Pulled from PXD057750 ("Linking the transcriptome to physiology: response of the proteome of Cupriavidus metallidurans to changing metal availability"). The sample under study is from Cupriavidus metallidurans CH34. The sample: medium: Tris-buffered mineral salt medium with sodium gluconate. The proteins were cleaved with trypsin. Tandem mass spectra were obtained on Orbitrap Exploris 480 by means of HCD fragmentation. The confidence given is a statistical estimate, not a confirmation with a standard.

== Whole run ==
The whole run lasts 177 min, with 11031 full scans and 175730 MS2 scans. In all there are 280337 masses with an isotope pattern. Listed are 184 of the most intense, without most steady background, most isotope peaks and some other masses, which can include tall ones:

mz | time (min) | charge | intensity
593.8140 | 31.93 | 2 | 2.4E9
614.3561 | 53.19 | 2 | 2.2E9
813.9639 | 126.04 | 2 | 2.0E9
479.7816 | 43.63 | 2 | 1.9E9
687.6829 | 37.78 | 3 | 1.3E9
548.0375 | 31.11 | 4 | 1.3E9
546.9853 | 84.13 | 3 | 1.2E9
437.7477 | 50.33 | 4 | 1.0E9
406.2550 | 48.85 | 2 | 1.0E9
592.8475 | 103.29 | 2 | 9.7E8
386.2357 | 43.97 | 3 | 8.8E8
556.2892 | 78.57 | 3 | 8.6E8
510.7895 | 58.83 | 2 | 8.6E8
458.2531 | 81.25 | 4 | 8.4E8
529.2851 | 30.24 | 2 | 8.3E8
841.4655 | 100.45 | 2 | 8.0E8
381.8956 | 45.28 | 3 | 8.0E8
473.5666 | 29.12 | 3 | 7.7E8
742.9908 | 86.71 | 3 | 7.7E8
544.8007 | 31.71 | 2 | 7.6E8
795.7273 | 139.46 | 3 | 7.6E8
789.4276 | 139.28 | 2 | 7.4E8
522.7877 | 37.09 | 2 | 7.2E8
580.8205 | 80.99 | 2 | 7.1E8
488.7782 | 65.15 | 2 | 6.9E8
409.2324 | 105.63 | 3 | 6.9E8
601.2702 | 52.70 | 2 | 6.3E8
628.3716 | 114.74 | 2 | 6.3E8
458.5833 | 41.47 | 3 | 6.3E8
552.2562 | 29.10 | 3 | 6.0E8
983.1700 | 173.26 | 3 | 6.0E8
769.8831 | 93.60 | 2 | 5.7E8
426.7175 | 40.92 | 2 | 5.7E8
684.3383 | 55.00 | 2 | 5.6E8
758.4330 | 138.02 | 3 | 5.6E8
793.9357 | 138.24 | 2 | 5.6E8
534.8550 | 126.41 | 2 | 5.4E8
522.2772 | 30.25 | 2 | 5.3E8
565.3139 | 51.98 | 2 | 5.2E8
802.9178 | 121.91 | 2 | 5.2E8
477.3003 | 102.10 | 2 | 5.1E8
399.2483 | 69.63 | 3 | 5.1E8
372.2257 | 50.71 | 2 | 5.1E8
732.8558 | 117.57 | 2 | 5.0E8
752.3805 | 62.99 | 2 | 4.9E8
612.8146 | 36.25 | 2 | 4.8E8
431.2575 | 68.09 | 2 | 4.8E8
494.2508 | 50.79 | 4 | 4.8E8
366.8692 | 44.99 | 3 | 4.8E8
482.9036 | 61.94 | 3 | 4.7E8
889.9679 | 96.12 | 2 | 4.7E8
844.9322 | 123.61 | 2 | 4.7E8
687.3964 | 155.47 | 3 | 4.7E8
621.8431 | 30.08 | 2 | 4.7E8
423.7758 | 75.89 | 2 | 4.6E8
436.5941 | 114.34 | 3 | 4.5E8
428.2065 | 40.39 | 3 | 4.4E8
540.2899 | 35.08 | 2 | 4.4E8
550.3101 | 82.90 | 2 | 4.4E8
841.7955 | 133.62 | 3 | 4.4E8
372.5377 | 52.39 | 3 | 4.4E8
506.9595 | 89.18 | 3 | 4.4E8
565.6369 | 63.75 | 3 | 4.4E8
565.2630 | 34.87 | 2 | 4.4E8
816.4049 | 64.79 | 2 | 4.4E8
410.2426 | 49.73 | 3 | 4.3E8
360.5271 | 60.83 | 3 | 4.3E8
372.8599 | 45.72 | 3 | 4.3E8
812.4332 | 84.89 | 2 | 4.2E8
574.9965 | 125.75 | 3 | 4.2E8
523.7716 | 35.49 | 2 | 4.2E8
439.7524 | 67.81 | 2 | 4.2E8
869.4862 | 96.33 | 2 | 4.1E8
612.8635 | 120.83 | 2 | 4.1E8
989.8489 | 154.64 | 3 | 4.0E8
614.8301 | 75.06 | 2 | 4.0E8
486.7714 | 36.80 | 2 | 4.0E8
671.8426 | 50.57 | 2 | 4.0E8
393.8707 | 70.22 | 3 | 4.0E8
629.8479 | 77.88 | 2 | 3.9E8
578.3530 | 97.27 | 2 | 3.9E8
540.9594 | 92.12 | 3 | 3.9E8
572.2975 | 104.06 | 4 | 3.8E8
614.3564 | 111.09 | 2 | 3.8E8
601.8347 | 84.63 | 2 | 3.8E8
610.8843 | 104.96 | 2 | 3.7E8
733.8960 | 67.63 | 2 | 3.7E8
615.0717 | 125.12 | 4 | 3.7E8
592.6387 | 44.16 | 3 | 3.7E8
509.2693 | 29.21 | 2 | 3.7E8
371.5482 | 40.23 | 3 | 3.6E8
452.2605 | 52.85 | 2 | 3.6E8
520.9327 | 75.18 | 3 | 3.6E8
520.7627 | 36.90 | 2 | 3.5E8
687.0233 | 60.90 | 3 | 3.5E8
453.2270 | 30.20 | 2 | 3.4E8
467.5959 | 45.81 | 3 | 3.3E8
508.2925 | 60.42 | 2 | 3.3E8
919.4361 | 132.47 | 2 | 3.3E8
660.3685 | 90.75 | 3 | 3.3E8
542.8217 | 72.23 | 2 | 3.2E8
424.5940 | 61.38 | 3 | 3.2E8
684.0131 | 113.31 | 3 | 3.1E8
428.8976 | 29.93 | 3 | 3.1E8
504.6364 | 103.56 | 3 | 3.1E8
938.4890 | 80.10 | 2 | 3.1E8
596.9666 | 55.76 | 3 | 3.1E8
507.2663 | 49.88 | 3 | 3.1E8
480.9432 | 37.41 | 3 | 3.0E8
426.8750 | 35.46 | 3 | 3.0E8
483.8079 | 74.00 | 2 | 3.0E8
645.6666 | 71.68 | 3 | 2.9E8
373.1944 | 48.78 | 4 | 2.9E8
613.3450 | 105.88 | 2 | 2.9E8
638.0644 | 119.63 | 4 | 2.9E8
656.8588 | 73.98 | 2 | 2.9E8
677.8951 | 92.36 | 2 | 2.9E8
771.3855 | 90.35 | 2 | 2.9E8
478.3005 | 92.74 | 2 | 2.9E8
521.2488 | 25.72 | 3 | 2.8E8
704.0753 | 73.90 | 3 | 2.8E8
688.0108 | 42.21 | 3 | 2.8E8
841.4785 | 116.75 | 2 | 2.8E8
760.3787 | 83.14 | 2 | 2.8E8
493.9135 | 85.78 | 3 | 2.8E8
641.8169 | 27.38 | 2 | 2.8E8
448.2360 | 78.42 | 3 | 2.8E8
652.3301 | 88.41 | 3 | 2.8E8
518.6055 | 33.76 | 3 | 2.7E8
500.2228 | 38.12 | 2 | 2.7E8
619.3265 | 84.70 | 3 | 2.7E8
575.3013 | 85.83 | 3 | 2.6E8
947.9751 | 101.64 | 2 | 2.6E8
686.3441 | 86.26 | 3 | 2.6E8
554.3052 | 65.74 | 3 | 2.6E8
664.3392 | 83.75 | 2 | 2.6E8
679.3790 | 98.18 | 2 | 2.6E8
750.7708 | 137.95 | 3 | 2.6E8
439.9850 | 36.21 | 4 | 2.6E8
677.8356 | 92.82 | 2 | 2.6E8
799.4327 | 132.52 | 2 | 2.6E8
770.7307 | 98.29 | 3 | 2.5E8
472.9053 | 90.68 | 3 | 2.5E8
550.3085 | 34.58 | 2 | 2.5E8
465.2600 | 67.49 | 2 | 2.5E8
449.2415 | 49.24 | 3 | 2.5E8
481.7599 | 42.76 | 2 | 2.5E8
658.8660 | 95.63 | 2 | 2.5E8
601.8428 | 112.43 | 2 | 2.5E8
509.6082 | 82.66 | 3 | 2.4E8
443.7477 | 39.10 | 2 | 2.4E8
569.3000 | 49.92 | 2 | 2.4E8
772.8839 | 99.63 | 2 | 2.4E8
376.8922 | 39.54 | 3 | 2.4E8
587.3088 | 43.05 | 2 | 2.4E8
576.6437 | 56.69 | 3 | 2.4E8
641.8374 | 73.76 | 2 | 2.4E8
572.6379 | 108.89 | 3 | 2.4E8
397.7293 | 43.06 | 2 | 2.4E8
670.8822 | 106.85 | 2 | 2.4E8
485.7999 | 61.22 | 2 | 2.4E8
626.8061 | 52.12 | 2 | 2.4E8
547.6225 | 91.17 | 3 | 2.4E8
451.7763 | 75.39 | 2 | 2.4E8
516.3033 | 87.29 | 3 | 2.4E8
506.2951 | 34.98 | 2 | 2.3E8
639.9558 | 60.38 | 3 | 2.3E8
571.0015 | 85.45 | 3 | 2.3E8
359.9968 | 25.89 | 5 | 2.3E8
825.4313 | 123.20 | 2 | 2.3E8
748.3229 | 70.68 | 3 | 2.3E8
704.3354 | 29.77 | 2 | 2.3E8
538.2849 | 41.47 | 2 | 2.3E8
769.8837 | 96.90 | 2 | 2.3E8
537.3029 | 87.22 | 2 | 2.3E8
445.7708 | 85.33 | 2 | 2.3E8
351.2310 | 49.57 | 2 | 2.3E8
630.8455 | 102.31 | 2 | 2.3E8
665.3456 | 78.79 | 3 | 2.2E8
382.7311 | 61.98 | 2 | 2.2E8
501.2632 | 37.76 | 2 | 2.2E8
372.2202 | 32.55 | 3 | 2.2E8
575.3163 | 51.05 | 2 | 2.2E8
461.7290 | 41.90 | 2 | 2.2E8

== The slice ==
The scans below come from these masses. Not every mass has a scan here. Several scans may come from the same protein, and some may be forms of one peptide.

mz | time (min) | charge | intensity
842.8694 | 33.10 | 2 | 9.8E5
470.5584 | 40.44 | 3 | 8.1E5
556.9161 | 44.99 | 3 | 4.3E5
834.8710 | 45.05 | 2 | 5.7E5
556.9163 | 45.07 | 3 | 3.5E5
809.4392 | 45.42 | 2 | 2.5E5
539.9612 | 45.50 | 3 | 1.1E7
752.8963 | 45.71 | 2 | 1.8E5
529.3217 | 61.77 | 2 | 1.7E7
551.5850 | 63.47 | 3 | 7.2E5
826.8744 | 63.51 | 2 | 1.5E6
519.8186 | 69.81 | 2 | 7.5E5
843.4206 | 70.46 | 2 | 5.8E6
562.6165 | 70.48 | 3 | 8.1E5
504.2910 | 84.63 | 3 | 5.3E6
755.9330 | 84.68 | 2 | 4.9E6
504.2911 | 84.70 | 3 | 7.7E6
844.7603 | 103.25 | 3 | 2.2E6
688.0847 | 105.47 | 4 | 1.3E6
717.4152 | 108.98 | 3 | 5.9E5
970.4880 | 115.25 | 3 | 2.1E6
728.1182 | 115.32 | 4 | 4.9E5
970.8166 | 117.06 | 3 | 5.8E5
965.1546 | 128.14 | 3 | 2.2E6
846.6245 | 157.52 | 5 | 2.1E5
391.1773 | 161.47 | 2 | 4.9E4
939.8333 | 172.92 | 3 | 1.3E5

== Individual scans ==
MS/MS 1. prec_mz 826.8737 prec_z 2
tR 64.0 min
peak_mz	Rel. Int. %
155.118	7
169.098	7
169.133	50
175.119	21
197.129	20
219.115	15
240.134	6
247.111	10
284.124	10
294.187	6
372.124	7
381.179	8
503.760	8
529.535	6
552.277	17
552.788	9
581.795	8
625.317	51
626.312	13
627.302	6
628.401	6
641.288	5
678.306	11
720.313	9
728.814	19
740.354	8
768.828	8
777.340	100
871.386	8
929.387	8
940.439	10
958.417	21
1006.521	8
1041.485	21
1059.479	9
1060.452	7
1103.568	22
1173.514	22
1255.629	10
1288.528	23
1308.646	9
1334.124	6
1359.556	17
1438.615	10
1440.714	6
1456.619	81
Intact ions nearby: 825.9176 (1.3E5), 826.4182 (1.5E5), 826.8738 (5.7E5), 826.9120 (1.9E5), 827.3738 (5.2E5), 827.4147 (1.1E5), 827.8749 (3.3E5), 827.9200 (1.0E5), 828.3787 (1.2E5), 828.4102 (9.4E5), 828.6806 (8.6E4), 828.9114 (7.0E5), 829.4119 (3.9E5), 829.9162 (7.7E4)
Fragment annotation: 175.119 = y1 +R, 625.317 = y5, 740.354 = y6 +D, 871.386 = y7 +M, 958.417 = y8 +S, 1059.479 = y9 +T, 1173.514 = y10 +N, 1288.528 = y11 +D, 1359.556 = y12 +A, 1456.619 = y13 +P, 728.814 = y13^2, 777.340 = y14^2 +P, 197.129 = b2 +VP, 294.187 = b3 +P, 1438.615 = y13-H2O, 720.313 = y13-NH3^2, 768.828 = y14-NH3^2, 678.306 = b7-NH3, 169.133 = a2, 169.098 = internal PA, 284.124 = internal PAD, 381.179 = internal PPAD
Potential peptides:
1. VPPADNTSMDGYVMR	very high

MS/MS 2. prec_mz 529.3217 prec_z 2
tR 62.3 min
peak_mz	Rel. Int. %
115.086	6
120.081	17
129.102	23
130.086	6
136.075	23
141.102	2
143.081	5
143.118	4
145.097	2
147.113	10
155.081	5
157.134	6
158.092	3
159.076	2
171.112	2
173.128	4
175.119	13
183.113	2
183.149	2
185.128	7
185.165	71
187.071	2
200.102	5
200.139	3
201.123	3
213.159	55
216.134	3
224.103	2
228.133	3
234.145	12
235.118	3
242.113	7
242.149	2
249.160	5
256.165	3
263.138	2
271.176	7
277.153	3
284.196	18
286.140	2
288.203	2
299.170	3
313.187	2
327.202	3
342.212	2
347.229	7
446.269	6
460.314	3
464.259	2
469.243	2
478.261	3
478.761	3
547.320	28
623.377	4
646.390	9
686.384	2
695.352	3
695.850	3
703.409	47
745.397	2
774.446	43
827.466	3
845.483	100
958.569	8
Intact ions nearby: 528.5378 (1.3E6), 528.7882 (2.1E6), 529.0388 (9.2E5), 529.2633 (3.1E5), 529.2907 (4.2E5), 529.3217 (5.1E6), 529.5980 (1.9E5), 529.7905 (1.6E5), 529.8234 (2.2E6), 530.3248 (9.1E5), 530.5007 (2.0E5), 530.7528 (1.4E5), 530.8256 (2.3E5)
Fragment annotation: 175.119 = y1 +R, 288.203 = y2 +L, 446.269 = y4 +SA, 547.320 = y5 +T, 646.390 = y6 +V, 703.409 = y7 +G, 774.446 = y8 +A, 845.483 = y9 +A, 958.569 = y10 +L, 213.159 = b2 +VL, 284.196 = b3 +A, 158.092 = y1-NH3, 271.176 = y2-NH3, 342.212 = y3-NH3, 686.384 = y7-NH3, 827.466 = y9-H2O, 185.165 = a2, 115.086 = internal AA-CO, 143.081 = internal AA, 157.134 = internal LA-CO, 159.076 = internal SA, 173.128 = internal VT-CO, 183.113 = internal VT-H2O, 185.128 = internal LA, 200.102 = internal AAG, 201.123 = internal VT, 228.133 = internal AGV, 256.165 = internal LAA, 299.170 = internal AAGV, 313.187 = internal LAAG
Potential peptides:
1. VLAAGVTSALR	very high

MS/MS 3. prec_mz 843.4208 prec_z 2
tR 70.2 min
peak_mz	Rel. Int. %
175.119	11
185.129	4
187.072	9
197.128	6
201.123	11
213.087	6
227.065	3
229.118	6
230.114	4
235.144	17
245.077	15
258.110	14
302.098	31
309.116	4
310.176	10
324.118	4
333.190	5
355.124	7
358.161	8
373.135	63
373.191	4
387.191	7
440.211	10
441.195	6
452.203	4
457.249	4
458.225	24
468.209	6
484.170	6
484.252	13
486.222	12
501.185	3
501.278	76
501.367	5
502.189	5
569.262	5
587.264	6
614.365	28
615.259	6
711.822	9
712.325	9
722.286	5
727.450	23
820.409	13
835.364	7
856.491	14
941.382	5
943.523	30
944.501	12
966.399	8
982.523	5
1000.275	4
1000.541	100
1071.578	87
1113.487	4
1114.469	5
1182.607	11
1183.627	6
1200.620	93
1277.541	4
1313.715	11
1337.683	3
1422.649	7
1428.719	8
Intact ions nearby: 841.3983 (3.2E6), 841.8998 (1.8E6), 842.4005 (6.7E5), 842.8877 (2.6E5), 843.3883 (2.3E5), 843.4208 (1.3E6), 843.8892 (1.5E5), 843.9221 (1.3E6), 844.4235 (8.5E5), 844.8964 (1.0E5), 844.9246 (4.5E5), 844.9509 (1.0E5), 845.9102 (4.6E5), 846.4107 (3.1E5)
Fragment annotation: 175.119 = y1 +R, 333.190 = y3 +GT, 501.278 = y5 +PA, 614.365 = y6 +L, 727.450 = y7 +I, 856.491 = y8 +E, 943.523 = y9 +S, 1000.541 = y10 +G, 1071.578 = y11 +A, 1200.620 = y12 +E, 1313.715 = y13 +I, 1428.719 = y14 +D, 258.110 = b3 +AGE, 373.135 = b4 +D, 486.222 = b5 +I, 615.259 = b6 +E, 387.191 = y4-NH3, 484.252 = y5-NH3, 982.523 = y10-H2O, 1182.607 = y12-H2O, 355.124 = b4-H2O, 468.209 = b5-H2O, 941.382 = b10-H2O, 230.114 = a3, 458.225 = a5, 587.264 = a6, 187.072 = internal GE, 201.123 = internal DI-CO, 227.065 = internal ED-H2O, 229.118 = internal DI, 245.077 = internal ED, 302.098 = internal GED, 358.161 = internal EDI
Potential peptides:
1. AGEDIEAGSEILPAGTR	very high

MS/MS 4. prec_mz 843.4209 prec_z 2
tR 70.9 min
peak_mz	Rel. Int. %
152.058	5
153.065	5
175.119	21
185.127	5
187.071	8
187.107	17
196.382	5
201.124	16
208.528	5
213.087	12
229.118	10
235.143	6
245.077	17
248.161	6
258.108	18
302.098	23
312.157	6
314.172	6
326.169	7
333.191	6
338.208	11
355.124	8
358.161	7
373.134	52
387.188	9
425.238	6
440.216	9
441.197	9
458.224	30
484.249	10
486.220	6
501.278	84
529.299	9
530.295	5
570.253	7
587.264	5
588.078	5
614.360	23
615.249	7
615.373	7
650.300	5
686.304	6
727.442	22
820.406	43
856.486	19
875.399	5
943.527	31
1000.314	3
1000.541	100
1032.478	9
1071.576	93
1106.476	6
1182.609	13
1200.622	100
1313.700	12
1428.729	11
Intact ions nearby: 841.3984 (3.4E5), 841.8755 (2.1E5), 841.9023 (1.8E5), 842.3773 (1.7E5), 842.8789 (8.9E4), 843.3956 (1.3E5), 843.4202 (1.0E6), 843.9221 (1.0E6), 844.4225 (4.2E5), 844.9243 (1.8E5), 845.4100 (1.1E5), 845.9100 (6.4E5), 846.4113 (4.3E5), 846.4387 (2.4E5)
Same precursor as scan 3. Recurring here: scan 3's y7, y8, y9, y10, y11, y12, y13 and y14.
Fragment annotation: 175.119 = y1 +R, 333.191 = y3 +GT, 501.278 = y5 +PA, 614.360 = y6 +L, 727.442 = y7 +I, 856.486 = y8 +E, 943.527 = y9 +S, 1000.541 = y10 +G, 1071.576 = y11 +A, 1200.622 = y12 +E, 1313.700 = y13 +I, 1428.729 = y14 +D, 258.108 = b3 +AGE, 373.134 = b4 +D, 486.220 = b5 +I, 686.304 = b7 +EA, 484.249 = y5-NH3, 1182.609 = y12-H2O, 355.124 = b4-H2O, 458.224 = a5, 187.071 = internal GE, 201.124 = internal DI-CO, 229.118 = internal DI, 245.077 = internal ED, 302.098 = internal GED, 314.172 = internal IEA, 358.161 = internal EDI, 387.188 = internal GSEI
Potential peptides:
1. AGEDIEAGSEILPAGTR	very high

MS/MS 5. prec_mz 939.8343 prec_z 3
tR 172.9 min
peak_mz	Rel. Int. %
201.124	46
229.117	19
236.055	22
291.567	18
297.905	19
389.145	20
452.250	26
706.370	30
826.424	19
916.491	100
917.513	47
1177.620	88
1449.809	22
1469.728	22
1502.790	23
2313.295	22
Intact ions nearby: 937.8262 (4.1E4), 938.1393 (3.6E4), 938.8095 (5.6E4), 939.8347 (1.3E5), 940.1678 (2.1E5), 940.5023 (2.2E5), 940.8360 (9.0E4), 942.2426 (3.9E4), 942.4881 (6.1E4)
Fragment annotation: 706.370 = y6, 1177.620 = y10, 229.117 = b2 +DI, 826.424 = b8, 201.124 = a2
Potential peptides:
1. DIGQLEVAVFNIGANVNFPILETTSR	low

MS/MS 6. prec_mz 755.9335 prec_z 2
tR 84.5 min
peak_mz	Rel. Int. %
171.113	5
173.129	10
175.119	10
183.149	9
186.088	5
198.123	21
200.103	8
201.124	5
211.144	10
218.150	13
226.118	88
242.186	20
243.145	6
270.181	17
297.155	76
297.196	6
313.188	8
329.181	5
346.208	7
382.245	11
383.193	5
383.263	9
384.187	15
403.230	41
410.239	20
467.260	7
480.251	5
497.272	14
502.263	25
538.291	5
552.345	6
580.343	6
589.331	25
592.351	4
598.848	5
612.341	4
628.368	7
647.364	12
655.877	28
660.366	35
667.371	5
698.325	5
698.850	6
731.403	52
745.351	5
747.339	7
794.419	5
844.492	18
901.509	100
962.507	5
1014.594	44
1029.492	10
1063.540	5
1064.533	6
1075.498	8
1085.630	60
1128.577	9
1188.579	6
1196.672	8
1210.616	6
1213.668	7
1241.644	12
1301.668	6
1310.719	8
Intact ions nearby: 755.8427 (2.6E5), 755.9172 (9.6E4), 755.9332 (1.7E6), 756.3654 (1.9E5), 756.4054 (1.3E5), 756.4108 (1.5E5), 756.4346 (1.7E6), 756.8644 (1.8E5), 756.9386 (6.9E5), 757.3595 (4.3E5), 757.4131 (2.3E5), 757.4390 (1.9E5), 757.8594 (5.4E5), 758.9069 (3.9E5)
Fragment annotation: 218.150 = y2 +AK, 346.208 = y3 +Q, 403.230 = y4 +G, 589.331 = y6 +SV, 660.366 = y7 +A, 731.403 = y8 +A, 844.492 = y9 +L, 901.509 = y10 +G, 1014.594 = y11 +L, 1085.630 = y12 +A, 655.877 = y14^2 +PQ, 201.124 = b2 +LS, 497.272 = b5 +PQA, 667.371 = b7 +LG, 329.181 = y3-NH3, 1196.672 = y13-NH3, 647.364 = y14-NH3^2, 173.129 = a2, 270.181 = a3, 171.113 = internal LG, 186.088 = internal GQ, 198.123 = internal PQ-CO, 200.103 = internal QA, 226.118 = internal PQ, 297.155 = internal PQA, 313.188 = internal QAL, 384.187 = internal SPQA, 410.239 = internal PQAL, 467.260 = internal PQALG, 580.343 = internal PQALGL
Potential peptides:
1. LSPQALGLAASVGQAK	very high

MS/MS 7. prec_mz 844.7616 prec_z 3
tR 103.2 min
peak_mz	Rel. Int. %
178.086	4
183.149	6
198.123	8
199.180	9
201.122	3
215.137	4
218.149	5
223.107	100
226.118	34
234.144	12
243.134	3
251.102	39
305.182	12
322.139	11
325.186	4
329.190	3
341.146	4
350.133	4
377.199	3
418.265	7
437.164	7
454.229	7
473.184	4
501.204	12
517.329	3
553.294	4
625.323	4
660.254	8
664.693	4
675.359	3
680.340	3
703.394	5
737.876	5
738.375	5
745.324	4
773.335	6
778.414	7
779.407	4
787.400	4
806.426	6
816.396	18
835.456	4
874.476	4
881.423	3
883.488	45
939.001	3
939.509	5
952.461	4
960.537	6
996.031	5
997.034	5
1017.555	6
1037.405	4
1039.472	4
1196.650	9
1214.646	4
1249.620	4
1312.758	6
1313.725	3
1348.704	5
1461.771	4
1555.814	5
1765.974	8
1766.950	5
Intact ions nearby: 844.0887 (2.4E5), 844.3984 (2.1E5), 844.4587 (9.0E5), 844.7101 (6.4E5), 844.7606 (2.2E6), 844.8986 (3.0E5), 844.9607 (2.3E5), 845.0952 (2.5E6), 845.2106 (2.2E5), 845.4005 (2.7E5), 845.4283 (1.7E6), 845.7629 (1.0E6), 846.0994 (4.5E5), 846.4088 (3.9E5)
Fragment annotation: none made
Potential peptides: unassigned

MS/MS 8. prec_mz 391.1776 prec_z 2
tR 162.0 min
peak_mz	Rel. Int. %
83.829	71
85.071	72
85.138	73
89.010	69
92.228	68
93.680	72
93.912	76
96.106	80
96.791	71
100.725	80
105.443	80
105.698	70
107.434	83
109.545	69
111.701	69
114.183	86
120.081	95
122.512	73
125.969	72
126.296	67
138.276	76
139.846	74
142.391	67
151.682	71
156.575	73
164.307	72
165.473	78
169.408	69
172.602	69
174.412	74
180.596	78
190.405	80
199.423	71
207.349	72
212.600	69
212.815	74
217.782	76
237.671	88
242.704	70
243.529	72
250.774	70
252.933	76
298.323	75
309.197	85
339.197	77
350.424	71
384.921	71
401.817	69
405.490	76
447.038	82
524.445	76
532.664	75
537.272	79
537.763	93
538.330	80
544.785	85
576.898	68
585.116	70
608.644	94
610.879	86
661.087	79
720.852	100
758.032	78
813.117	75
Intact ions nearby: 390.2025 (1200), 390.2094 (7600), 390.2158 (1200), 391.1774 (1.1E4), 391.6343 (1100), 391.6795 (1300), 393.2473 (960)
Fragment annotation: 537.272 = y5, 120.081 = imm F
Potential peptides:
1. DEFSGAR	very low

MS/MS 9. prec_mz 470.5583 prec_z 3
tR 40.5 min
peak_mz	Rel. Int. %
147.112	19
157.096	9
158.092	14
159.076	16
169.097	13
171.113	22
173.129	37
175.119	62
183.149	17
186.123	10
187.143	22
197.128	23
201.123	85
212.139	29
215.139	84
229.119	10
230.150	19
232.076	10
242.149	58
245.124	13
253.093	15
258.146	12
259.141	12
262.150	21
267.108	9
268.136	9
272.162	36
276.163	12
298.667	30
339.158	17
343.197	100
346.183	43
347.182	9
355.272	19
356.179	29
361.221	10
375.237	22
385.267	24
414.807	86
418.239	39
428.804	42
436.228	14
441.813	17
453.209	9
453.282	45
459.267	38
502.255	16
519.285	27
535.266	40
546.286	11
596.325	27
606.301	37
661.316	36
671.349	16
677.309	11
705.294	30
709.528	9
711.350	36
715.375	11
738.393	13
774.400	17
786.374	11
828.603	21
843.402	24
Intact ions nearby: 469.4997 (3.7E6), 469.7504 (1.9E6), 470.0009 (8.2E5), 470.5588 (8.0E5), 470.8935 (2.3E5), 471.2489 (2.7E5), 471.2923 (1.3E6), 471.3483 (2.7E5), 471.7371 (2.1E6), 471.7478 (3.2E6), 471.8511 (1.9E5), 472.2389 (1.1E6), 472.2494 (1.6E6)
Fragment annotation: 175.119 = y1 +R, 276.163 = y2 +T, 375.237 = y3 +V, 535.266 = y4 +C(cam), 268.136 = y4^2, 606.301 = y5 +A, 705.294 = b6, 158.092 = y1-NH3, 259.141 = y2-NH3
Potential peptides:
1. FAHEGYVAC(cam)VTR	high

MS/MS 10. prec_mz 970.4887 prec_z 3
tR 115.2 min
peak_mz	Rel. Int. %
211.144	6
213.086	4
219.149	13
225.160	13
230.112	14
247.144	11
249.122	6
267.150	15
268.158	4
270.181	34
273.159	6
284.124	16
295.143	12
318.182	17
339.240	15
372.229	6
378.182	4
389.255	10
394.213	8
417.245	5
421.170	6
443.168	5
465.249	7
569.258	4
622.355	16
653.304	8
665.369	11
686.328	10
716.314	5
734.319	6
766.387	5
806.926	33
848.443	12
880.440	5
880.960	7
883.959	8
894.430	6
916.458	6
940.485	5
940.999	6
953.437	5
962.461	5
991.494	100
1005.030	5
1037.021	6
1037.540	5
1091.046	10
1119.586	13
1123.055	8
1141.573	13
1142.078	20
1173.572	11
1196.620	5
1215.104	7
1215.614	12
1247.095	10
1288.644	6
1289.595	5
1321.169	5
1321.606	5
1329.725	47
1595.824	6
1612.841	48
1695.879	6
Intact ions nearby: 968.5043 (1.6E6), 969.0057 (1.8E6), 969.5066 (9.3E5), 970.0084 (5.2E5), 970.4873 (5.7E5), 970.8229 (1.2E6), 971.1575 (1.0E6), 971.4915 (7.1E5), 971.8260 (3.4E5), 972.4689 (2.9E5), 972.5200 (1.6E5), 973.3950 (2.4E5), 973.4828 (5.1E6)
Fragment annotation: 653.304 = y5, 766.387 = y6 +I, 894.430 = y8 +GA, 991.494 = y9 +P, 1119.586 = y10 +K, 1329.725 = y12 +PL, 1612.841 = y15 +PGE, 806.926 = y15^2, 880.440 = y16^2 +M(ox), 1123.055 = y21^2, 1173.572 = y22^2 +T, 1247.095 = y23^2 +F, 270.181 = b3 +VAV, 417.245 = b4 +F, 665.369 = b6 +FT, 1037.021 = b20^2, 1595.824 = y15-NH3, 1695.879 = y16-CH4SO, 848.443 = y16-CH4SO^2, 1091.046 = y21-CH4SO^2, 1141.573 = y22-CH4SO^2, 1215.104 = y23-CH4SO^2, 389.255 = a4, 211.144 = internal PL, 219.149 = internal VF-CO, 247.144 = internal VF, 249.122 = internal FT, 267.150 = internal FF-CO, 284.124 = internal PGE, 295.143 = internal FF, 318.182 = internal AVF, 339.240 = internal PLK, 394.213 = internal VFF, 421.170 = internal FTGD, 465.249 = internal AVFF, 622.355 = internal PGEPLK, 1142.078 = y22-CH4SO^2+i, 1215.614 = y23-CH4SO^2+i
Potential peptides:
1. VAVFFTGDELAM(ox)PGEPLKPGAIYNSNR	very high

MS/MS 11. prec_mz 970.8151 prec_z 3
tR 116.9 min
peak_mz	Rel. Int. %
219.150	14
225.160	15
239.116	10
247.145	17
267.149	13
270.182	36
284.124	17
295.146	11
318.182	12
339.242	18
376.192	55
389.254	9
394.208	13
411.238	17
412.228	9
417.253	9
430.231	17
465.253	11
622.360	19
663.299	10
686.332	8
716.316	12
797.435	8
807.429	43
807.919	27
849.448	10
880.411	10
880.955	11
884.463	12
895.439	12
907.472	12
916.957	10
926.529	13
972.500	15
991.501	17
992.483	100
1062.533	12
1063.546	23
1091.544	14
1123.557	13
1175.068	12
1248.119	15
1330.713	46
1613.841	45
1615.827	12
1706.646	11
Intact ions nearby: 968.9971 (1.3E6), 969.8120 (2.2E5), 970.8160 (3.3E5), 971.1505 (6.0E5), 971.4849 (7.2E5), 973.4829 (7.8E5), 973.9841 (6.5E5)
Against scan 10, this peptide measures about 0.98 Da heavier. Recurring here: scan 10's b3 and b4. Moved by the same mass, divided by the ion's charge: that scan's y9 to 992.483, y12 to 1330.713, y15 to 1613.841, y15^2 to 807.429, y21^2 to 1123.557.
Fragment annotation: 376.192 = y3 +SNR, 895.439 = y8, 992.483 = y9 +P, 1330.713 = y12 +PLK, 1613.841 = y15 +PGE, 807.429 = y15^2, 880.955 = y16^2 +M(ox), 1123.557 = y21^2, 270.182 = b3 +VAV, 417.253 = b4 +F, 907.472 = y17-H2O^2, 1091.544 = y21-CH4SO^2, 1063.546 = b21-H2O^2, 219.150 = internal VF-CO, 247.145 = internal VF, 267.149 = internal FF-CO, 284.124 = internal PGE, 295.146 = internal FF, 318.182 = internal AVF, 339.242 = internal PLK, 465.253 = internal AVFF, 622.360 = internal PGEPLK
Potential peptides:
1. VAVFFTGDELAM(ox)PGEPLKPGAIYN(deam)SNR	moderate
2. VAVFFTGDELAM(ox)PGEPLKPGAIYNSN(deam)R	very low

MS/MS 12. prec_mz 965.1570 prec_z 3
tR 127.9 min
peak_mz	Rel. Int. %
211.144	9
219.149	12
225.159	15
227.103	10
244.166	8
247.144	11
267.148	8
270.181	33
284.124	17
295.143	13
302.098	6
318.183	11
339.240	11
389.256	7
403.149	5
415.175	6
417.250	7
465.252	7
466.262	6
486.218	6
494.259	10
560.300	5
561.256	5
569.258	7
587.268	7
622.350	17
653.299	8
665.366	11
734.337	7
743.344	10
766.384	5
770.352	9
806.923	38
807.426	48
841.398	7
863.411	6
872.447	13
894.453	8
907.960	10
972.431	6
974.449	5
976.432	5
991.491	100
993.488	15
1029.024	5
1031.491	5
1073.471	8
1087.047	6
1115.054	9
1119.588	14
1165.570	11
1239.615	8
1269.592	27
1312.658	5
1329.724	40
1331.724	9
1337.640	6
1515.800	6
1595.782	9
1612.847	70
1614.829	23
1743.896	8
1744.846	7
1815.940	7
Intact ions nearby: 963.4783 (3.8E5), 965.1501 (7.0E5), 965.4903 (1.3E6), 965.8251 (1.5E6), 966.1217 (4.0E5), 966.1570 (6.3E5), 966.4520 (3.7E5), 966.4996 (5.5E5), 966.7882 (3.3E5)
Relative to scan 10, this peptide measures about 16.00 Da lighter. Shared peaks include that scan's b6, y5, y6, y9, y10, y12, y15 and y15^2. Shifted by that mass, divided by the ion's charge: that scan's b20^2 to 1029.024, y16^2 to 872.447, y21^2 to 1115.054, y22^2 to 1165.570.
Fragment annotation: 653.299 = y5, 766.384 = y6 +I, 894.453 = y8 +GA, 991.491 = y9 +P, 1119.588 = y10 +K, 560.300 = y10^2, 1329.724 = y12 +PL, 1515.800 = y14 +GE, 1612.847 = y15 +P, 806.923 = y15^2, 1743.896 = y16 +M, 872.447 = y16^2, 907.960 = y17^2 +A, 1115.054 = y21^2, 1165.570 = y22^2 +T, 1312.658 = y24^2 +FF, 270.181 = b3 +VAV, 417.250 = b4 +F, 665.366 = b6 +FT, 1029.024 = b20^2, 389.256 = a4, 211.144 = internal PL, 219.149 = internal VF-CO, 227.103 = internal EP, 247.144 = internal VF, 267.148 = internal FF-CO, 284.124 = internal PGE, 295.143 = internal FF, 302.098 = internal GDE, 318.183 = internal AVF, 339.240 = internal PLK, 403.149 = internal TGDE, 465.252 = internal AVFF, 494.259 = internal PGEPL, 807.426 = y15^2+i
Potential peptides:
1. VAVFFTGDELAMPGEPLKPGAIYNSNR	very high

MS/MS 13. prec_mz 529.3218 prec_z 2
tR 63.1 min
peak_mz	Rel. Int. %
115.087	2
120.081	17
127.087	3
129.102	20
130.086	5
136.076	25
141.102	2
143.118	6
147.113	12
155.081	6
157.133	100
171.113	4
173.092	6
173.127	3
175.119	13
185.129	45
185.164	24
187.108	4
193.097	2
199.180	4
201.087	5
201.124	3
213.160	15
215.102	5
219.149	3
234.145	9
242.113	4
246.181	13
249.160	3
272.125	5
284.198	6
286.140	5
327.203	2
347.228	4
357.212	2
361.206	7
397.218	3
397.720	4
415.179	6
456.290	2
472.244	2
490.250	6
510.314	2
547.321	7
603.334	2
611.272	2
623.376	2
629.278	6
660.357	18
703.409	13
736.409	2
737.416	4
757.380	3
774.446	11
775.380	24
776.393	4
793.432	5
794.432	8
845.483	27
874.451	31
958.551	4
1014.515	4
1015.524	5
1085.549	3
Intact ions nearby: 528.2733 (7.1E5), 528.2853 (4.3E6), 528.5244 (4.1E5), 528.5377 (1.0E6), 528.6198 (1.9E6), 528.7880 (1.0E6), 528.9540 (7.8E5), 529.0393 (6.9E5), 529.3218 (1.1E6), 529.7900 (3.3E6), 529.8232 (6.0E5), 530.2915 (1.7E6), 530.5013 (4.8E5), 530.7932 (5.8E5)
Same precursor as scan 2. Shared peaks include scan 2's b2, b3, y1, y5, y7, y8 and y9.
Fragment annotation: 175.119 = y1 +R, 547.321 = y5, 703.409 = y7 +GV, 774.446 = y8 +A, 845.483 = y9 +A, 213.160 = b2 +VL, 284.198 = b3 +A, 185.164 = a2
Potential peptides:
1. VLAAGVTSALR	very high
Likely also present: AIVDGLEDVK (2+), giving 147.113 = y1, 185.129 = b2, 246.181 = y2, 361.206 = y3, 490.250 = y4, 603.334 = y5, 660.357 = y6, 775.380 = y7, 874.451 = y8

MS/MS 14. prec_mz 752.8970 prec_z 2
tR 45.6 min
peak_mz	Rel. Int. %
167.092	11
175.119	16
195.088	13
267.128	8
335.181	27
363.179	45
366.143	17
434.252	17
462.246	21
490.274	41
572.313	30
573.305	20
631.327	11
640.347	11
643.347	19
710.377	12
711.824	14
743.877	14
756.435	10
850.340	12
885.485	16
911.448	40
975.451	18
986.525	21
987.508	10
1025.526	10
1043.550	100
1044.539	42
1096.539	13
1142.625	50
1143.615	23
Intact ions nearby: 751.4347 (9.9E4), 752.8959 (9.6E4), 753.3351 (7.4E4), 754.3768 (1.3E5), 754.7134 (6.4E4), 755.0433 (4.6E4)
Fragment annotation: 175.119 = y1 +R, 572.313 = y6, 643.347 = y7 +A, 756.435 = y8 +L, 885.485 = y9 +E, 986.525 = y10 +T, 1043.550 = y11 +G, 1142.625 = y12 +V, 640.347 = y13^2 +H, 363.179 = b4, 462.246 = b5 +V, 1025.526 = y11-H2O, 631.327 = y13-H2O^2, 335.181 = a4, 434.252 = a5, 167.092 = internal GH-CO, 195.088 = internal GH
Potential peptides:
1. PAGHVGTELAPGTAAR	very high

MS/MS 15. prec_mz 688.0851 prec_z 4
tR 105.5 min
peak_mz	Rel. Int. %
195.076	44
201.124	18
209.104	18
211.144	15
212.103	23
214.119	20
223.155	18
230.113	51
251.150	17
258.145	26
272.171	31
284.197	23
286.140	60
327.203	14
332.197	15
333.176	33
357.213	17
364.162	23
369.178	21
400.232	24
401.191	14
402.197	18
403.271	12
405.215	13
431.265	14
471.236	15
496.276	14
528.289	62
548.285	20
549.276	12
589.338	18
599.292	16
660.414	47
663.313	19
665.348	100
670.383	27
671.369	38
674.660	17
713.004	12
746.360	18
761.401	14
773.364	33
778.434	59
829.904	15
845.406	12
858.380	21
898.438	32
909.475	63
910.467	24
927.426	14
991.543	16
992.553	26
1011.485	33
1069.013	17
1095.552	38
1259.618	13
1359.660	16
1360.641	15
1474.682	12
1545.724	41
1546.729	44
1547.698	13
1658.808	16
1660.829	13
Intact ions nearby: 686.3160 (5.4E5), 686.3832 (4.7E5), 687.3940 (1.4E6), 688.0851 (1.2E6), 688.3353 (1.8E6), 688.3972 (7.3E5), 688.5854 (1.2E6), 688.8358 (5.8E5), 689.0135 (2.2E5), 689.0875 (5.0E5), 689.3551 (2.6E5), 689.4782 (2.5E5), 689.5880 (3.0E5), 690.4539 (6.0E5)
Fragment annotation: 272.171 = y2 +PR, 400.232 = y3 +Q, 528.289 = y4 +Q, 665.348 = y5 +H, 333.176 = y5^2, 778.434 = y6 +L, 909.475 = y7 +M, 1095.552 = y8 +W, 548.285 = y8^2, 1359.660 = y10 +TY, 1474.682 = y11 +D, 1545.724 = y12 +A, 773.364 = y12^2, 1658.808 = y13 +I, 829.904 = y13^2, 898.438 = y14^2 +H, 599.292 = y14^3, 1011.485 = y16^2 +PE, 674.660 = y16^3, 230.113 = b2 +TQ, 746.360 = b14^2, 761.401 = y6-NH3, 212.103 = b2-H2O, 214.119 = internal VN, 223.155 = internal HI-CO, 251.150 = internal HI, 286.140 = internal DGI, 327.203 = internal IVN, 364.162 = internal PEH, 663.313 = internal PEHIAD, 1546.729 = y12+i
Potential peptides:
1. TQDGIVNPEHIADTYWMLHQQPR	very high

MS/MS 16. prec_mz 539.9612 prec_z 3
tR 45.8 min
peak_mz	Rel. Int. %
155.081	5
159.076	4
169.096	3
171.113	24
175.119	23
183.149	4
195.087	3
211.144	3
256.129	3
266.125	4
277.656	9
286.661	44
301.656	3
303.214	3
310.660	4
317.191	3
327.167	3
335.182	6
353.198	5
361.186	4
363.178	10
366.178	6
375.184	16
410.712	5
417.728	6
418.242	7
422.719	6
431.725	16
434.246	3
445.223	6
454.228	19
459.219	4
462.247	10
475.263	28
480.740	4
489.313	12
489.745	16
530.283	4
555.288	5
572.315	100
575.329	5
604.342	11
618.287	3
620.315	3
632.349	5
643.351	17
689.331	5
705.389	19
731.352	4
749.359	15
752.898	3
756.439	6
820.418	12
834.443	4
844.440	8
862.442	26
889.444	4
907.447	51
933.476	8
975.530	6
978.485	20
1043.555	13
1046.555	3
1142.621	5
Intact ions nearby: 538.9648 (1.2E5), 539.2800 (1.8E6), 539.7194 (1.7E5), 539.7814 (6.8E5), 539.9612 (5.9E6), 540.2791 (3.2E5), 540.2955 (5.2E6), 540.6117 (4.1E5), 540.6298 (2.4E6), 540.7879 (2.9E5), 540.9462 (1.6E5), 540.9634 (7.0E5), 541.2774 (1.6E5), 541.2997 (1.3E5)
Relative to scan 14, this peptide measures about 113.08 Da heavier. Recurring here: that scan's y1, y6, y7, y8, y11 and y12. Moved by the same mass: that scan's b5 to 575.329 (b6 here).
Fragment annotation: 175.119 = y1 +R, 317.191 = y3 +AA, 418.242 = y4 +T, 475.263 = y5 +G, 572.315 = y6 +P, 286.661 = y6^2, 643.351 = y7 +A, 756.439 = y8 +L, 1043.555 = y11 +GTE, 1142.621 = y12 +V, 752.898 = y16^2, 211.144 = b2 +IP, 575.329 = b6, 632.349 = b7 +G, 862.442 = b9 +TE, 431.725 = b9^2, 975.530 = b10 +L, 1046.555 = b11 +A, 555.288 = y6-NH3, 277.656 = y6-H2O^2, 844.440 = b9-H2O, 422.719 = b9-H2O^2, 183.149 = a2, 834.443 = a9, 155.081 = internal PG, 159.076 = internal GT, 169.096 = internal PA, 195.087 = internal GH, 256.129 = internal PGT, 266.125 = internal AGH, 327.167 = internal APGT, 363.178 = internal PAGH, 462.247 = internal PAGHV
Potential peptides:
1. IPAGHVGTELAPGTAAR	very high

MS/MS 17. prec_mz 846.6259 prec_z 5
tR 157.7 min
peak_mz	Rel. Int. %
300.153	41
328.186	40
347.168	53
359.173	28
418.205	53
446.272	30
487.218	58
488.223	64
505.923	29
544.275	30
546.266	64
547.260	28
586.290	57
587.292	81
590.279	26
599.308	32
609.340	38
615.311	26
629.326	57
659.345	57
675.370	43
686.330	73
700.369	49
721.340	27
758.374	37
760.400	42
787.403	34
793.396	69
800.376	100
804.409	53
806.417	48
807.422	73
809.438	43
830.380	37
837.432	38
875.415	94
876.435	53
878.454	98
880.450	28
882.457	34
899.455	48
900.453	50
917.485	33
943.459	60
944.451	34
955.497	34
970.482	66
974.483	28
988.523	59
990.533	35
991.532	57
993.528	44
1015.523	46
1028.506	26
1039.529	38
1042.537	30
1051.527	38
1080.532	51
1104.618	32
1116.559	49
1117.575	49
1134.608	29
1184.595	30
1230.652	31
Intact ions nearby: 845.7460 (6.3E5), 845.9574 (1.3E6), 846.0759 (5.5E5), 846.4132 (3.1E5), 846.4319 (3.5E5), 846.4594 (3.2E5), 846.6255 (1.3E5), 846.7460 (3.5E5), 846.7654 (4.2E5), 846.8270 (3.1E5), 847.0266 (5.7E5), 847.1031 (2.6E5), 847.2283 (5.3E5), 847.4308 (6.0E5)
Fragment annotation: 347.168 = y3 +N(deam)GR, 418.205 = y4 +A, 546.266 = y5 +Q, 659.345 = y6 +L, 760.400 = y7 +T, 875.415 = y8 +D, 974.483 = y9 +V, 1015.523 = y19^2, 1116.559 = y21^2 +MA, 629.326 = b6, 970.482 = b9 +PPM(ox), 1184.595 = b11 +LT, 793.396 = b15^2, 1042.537 = y20-NH3^2, 806.417 = b8-NH3, 300.153 = internal ALD, 359.173 = internal MAGV
Potential peptides:
1. TQTAARPPM(ox)LTMAQALDALMAGVRPITDSETVDTLQAN(deam)GR	moderate

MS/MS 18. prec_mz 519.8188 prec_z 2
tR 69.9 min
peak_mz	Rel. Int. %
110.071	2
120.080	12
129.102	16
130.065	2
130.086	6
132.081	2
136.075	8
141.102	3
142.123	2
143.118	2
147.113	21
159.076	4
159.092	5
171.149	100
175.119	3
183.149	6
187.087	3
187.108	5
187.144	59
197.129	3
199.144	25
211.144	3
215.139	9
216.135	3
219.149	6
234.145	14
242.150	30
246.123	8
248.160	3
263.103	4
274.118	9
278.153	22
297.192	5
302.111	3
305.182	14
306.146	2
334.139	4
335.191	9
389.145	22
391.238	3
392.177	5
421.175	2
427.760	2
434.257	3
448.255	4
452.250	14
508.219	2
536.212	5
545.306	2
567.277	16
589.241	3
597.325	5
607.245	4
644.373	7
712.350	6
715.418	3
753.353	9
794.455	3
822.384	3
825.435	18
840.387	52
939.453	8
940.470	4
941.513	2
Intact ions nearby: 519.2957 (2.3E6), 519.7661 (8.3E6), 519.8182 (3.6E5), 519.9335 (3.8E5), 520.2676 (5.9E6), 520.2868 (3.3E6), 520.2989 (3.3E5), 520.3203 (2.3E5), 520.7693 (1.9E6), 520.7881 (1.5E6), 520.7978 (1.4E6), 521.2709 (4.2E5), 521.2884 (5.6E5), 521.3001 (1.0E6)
Fragment annotation: 175.119 = y1 +R, 545.306 = y4 +EQI, 644.373 = y5 +V, 427.760 = y7^2 +PL
Potential peptides:
1. LAPLVEQIR	low

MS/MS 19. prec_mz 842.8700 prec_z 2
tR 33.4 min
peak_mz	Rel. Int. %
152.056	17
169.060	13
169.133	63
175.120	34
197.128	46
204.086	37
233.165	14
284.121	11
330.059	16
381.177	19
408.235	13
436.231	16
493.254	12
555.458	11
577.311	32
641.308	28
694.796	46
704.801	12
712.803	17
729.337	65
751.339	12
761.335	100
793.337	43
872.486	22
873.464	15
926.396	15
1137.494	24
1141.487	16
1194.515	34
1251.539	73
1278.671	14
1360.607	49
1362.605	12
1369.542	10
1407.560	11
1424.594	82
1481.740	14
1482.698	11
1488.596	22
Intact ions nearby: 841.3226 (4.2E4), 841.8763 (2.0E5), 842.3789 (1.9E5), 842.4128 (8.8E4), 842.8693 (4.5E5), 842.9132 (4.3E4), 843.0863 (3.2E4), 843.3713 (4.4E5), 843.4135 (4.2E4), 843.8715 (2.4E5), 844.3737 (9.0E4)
Compared with scan 1, the neutral mass is about 31.99 Da heavier. Recurring here: that scan's b2 and y1. Shifted by that mass, divided by the ion's charge: scan 1's y14^2 to 793.337.
Fragment annotation: 175.120 = y1 +R, 641.308 = y5, 793.337 = y14^2, 197.128 = b2 +VP, 577.311 = y5-CH4SO, 761.335 = y14-CH4SO^2, 169.133 = a2, 381.177 = internal PPAD
Potential peptides:
1. VPPADNTSM(ox)DGYVM(ox)R	high

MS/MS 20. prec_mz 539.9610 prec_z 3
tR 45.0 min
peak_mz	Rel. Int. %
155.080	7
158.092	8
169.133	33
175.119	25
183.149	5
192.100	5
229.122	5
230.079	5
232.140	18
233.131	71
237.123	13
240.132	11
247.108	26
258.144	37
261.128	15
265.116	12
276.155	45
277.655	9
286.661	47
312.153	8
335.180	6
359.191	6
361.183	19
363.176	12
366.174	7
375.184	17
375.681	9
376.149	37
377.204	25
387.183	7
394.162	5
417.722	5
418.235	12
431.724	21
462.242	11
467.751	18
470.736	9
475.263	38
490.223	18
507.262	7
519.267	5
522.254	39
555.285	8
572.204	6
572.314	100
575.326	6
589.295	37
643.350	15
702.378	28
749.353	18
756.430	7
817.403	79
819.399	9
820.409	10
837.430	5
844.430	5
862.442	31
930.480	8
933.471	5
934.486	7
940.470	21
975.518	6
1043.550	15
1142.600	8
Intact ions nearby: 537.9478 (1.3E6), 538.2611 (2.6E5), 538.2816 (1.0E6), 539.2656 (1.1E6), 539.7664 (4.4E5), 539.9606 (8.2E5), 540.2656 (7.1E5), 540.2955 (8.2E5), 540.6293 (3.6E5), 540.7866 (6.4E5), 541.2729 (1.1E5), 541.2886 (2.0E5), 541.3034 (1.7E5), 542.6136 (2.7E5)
The same precursor as scan 16. The peaks in common include scan 16's y4, y5, y6, y6^2, y7, y8, y11 and y12.
Fragment annotation: 175.119 = y1 +R, 418.235 = y4 +TAA, 475.263 = y5 +G, 572.314 = y6 +P, 286.661 = y6^2, 643.350 = y7 +A, 756.430 = y8 +L, 1043.550 = y11 +GTE, 1142.600 = y12 +V, 575.326 = b6, 862.442 = b9 +GTE, 431.724 = b9^2, 975.518 = b10 +L, 158.092 = y1-NH3, 555.285 = y6-NH3, 277.655 = y6-H2O^2, 844.430 = b9-H2O, 183.149 = a2, 240.132 = internal VGT-H2O, 258.144 = internal VGT, 363.176 = internal PAGH, 462.242 = internal PAGHV, 519.267 = internal PAGHVG
Potential peptides:
1. IPAGHVGTELAPGTAAR	very high
Likely also present: M(ox)IDIVEEGR (2+), giving 232.140 = y2, 261.128 = b2, 361.183 = y3, 490.223 = y4, 589.295 = y5, 702.378 = y6, 817.403 = y7

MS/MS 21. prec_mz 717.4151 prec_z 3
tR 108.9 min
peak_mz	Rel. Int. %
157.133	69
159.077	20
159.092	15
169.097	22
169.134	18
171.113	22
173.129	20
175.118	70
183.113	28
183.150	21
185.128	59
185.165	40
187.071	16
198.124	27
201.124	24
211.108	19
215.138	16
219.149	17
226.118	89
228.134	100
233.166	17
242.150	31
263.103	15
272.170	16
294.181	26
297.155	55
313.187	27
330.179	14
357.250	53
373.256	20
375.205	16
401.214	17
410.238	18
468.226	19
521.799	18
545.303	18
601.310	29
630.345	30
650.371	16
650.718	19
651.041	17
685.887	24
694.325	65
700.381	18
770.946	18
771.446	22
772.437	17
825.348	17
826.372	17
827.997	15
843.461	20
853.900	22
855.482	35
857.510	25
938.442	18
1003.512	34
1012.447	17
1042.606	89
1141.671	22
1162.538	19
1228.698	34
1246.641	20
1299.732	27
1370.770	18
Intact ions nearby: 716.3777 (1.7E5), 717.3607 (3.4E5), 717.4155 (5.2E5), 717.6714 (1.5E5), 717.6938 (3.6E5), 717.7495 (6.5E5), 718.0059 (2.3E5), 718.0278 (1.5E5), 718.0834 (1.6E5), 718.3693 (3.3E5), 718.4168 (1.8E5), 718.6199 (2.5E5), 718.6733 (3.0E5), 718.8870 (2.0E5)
Fragment annotation: 175.118 = y1 +R, 373.256 = y3 +VV, 857.510 = y7, 1042.606 = y9 +GQ, 521.799 = y9^2, 1141.671 = y10 +V, 1228.698 = y11 +S, 1299.732 = y12 +A, 650.371 = y12^2, 1370.770 = y13 +A, 685.887 = y13^2, 770.946 = y15^2 +GL, 201.124 = b2 +LS, 183.113 = b2-H2O, 173.129 = a2, 242.150 = internal ALG, 297.155 = internal PQA, 313.187 = internal QAL, 410.238 = internal PQAL, 771.446 = y15^2+i
Potential peptides:
1. LSPQALGLAASVGQAK(cam)LDVVR	low
2. LSPQALGLAASVGQAKLD(cam)VVR	low

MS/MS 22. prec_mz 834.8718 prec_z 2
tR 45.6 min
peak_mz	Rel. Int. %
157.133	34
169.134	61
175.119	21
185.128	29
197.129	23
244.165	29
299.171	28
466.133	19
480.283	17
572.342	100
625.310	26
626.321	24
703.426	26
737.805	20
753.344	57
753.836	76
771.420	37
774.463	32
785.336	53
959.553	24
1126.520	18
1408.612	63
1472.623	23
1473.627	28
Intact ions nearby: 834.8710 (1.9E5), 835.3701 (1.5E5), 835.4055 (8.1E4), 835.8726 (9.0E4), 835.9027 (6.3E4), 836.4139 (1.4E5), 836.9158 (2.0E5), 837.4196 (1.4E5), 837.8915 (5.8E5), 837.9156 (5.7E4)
Relative to scan 19, this peptide measures about 16.00 Da lighter. Shared peaks include that scan's b2 and y1. Moved by the same mass, divided by the ion's charge: that scan's y5 to 625.310, y14^2 to 785.336.
Fragment annotation: 175.119 = y1 +R, 625.310 = y5, 1472.623 = y13, 785.336 = y14^2 +P, 197.129 = b2 +VP, 1408.612 = y13-CH4SO, 753.344 = y14-CH4SO^2, 169.134 = a2, 1473.627 = y13+i
Potential peptides:
1. VPPADNTSM(ox)DGYVMR	high

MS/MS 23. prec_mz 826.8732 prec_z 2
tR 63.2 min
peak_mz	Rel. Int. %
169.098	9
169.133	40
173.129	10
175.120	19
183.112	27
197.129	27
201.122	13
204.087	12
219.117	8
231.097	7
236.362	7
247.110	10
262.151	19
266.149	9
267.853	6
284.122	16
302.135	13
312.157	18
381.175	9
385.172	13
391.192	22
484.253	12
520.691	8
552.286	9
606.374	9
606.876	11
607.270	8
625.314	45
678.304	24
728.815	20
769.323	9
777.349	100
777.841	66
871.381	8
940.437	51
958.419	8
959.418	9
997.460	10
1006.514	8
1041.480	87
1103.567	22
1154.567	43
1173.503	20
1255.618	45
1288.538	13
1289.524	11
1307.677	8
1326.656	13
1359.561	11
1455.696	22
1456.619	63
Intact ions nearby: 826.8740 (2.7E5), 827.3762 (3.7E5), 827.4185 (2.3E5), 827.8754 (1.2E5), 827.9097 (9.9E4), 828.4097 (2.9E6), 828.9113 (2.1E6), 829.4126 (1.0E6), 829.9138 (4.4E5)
Same precursor as scan 1. The peaks in common include scan 1's y7, y8, y10, y11, y12, y13, y13^2 and y14^2.
Fragment annotation: 175.120 = y1 +R, 625.314 = y5, 871.381 = y7 +MD, 958.419 = y8 +S, 1173.503 = y10 +NT, 1288.538 = y11 +D, 1359.561 = y12 +A, 1456.619 = y13 +P, 728.815 = y13^2, 777.349 = y14^2 +P, 197.129 = b2 +VP, 678.304 = b7-NH3, 169.133 = a2, 266.149 = internal PPA, 284.122 = internal PAD, 381.175 = internal PPAD, 959.418 = y8+i
Potential peptides:
1. VPPADNTSMDGYVMR	very high

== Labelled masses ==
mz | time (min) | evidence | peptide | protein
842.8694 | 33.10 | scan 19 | VPPADNTSM(ox)DGYVM(ox)R | moeA
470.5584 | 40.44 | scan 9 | FAHEGYVAC(cam)VTR | Short-chain dehydrogenase/reductase SDR (Q1LFL2)
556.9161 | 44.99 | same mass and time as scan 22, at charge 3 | VPPADNTSM(ox)DGYVMR | moeA
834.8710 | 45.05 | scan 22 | VPPADNTSM(ox)DGYVMR | moeA
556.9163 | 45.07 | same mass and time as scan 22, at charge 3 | VPPADNTSM(ox)DGYVMR | moeA
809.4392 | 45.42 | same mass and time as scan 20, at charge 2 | IPAGHVGTELAPGTAAR | moeA
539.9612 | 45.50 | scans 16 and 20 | IPAGHVGTELAPGTAAR | moeA
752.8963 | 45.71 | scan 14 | PAGHVGTELAPGTAAR | moeA
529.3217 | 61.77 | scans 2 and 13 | VLAAGVTSALR | moeA
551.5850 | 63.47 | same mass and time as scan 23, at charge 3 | VPPADNTSMDGYVMR | moeA
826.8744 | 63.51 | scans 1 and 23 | VPPADNTSMDGYVMR | moeA
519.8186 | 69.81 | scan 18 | LAPLVEQIR (uncertain) | Short-chain dehydrogenase/reductase SDR (Q1LFL2), if the peptide is right
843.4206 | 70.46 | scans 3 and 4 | AGEDIEAGSEILPAGTR | moeA
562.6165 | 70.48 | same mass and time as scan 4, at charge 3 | AGEDIEAGSEILPAGTR | moeA
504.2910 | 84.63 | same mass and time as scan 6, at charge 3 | LSPQALGLAASVGQAK | moeA
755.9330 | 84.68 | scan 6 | LSPQALGLAASVGQAK | moeA
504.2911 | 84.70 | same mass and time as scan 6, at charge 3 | LSPQALGLAASVGQAK | moeA
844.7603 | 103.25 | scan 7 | unknown | -
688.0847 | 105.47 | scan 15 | TQDGIVNPEHIADTYWMLHQQPR | Short-chain dehydrogenase/reductase SDR (Q1LFL2)
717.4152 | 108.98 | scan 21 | LSPQALGLAASVGQAK(cam)LDVVR (site uncertain) | moeA
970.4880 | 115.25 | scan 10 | VAVFFTGDELAM(ox)PGEPLKPGAIYNSNR | moeA
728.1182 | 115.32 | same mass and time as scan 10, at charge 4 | VAVFFTGDELAM(ox)PGEPLKPGAIYNSNR | moeA
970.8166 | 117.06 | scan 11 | VAVFFTGDELAM(ox)PGEPLKPGAIYN(deam)SNR (site uncertain) | moeA
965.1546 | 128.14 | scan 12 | VAVFFTGDELAMPGEPLKPGAIYNSNR | moeA
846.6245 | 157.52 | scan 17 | TQTAARPPM(ox)LTMAQALDALMAGVRPITDSETVDTLQAN(deam)GR (uncertain) | moeA, if the peptide is right
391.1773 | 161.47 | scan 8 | DEFSGAR (only a guess) | Short-chain dehydrogenase/reductase SDR (Q1LFL2), if the peptide is right
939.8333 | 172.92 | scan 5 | DIGQLEVAVFNIGANVNFPILETTSR (uncertain) | Short-chain dehydrogenase/reductase SDR (Q1LFL2), if the peptide is right

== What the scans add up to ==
- Scans 1, 2, 3, 4, 6, 10, 11, 12, 13, 14, 16, 19, 20, 21, 22 and 23: 8 peptides of Molybdopterin molybdenumtransferase (moeA, Q1LLY3). These scans cover residues 42-67, 84-100, 142-179 and 183-209 of its 411 residues. Scan 17 may belong here too.
- Scans 9 and 15: 2 peptides of Short-chain dehydrogenase/reductase SDR (Rmet_4197, Q1LFL2). These scans cover residues 80-91 and 260-282 of its 298 residues. Scans 5, 8 and 18 may belong here too.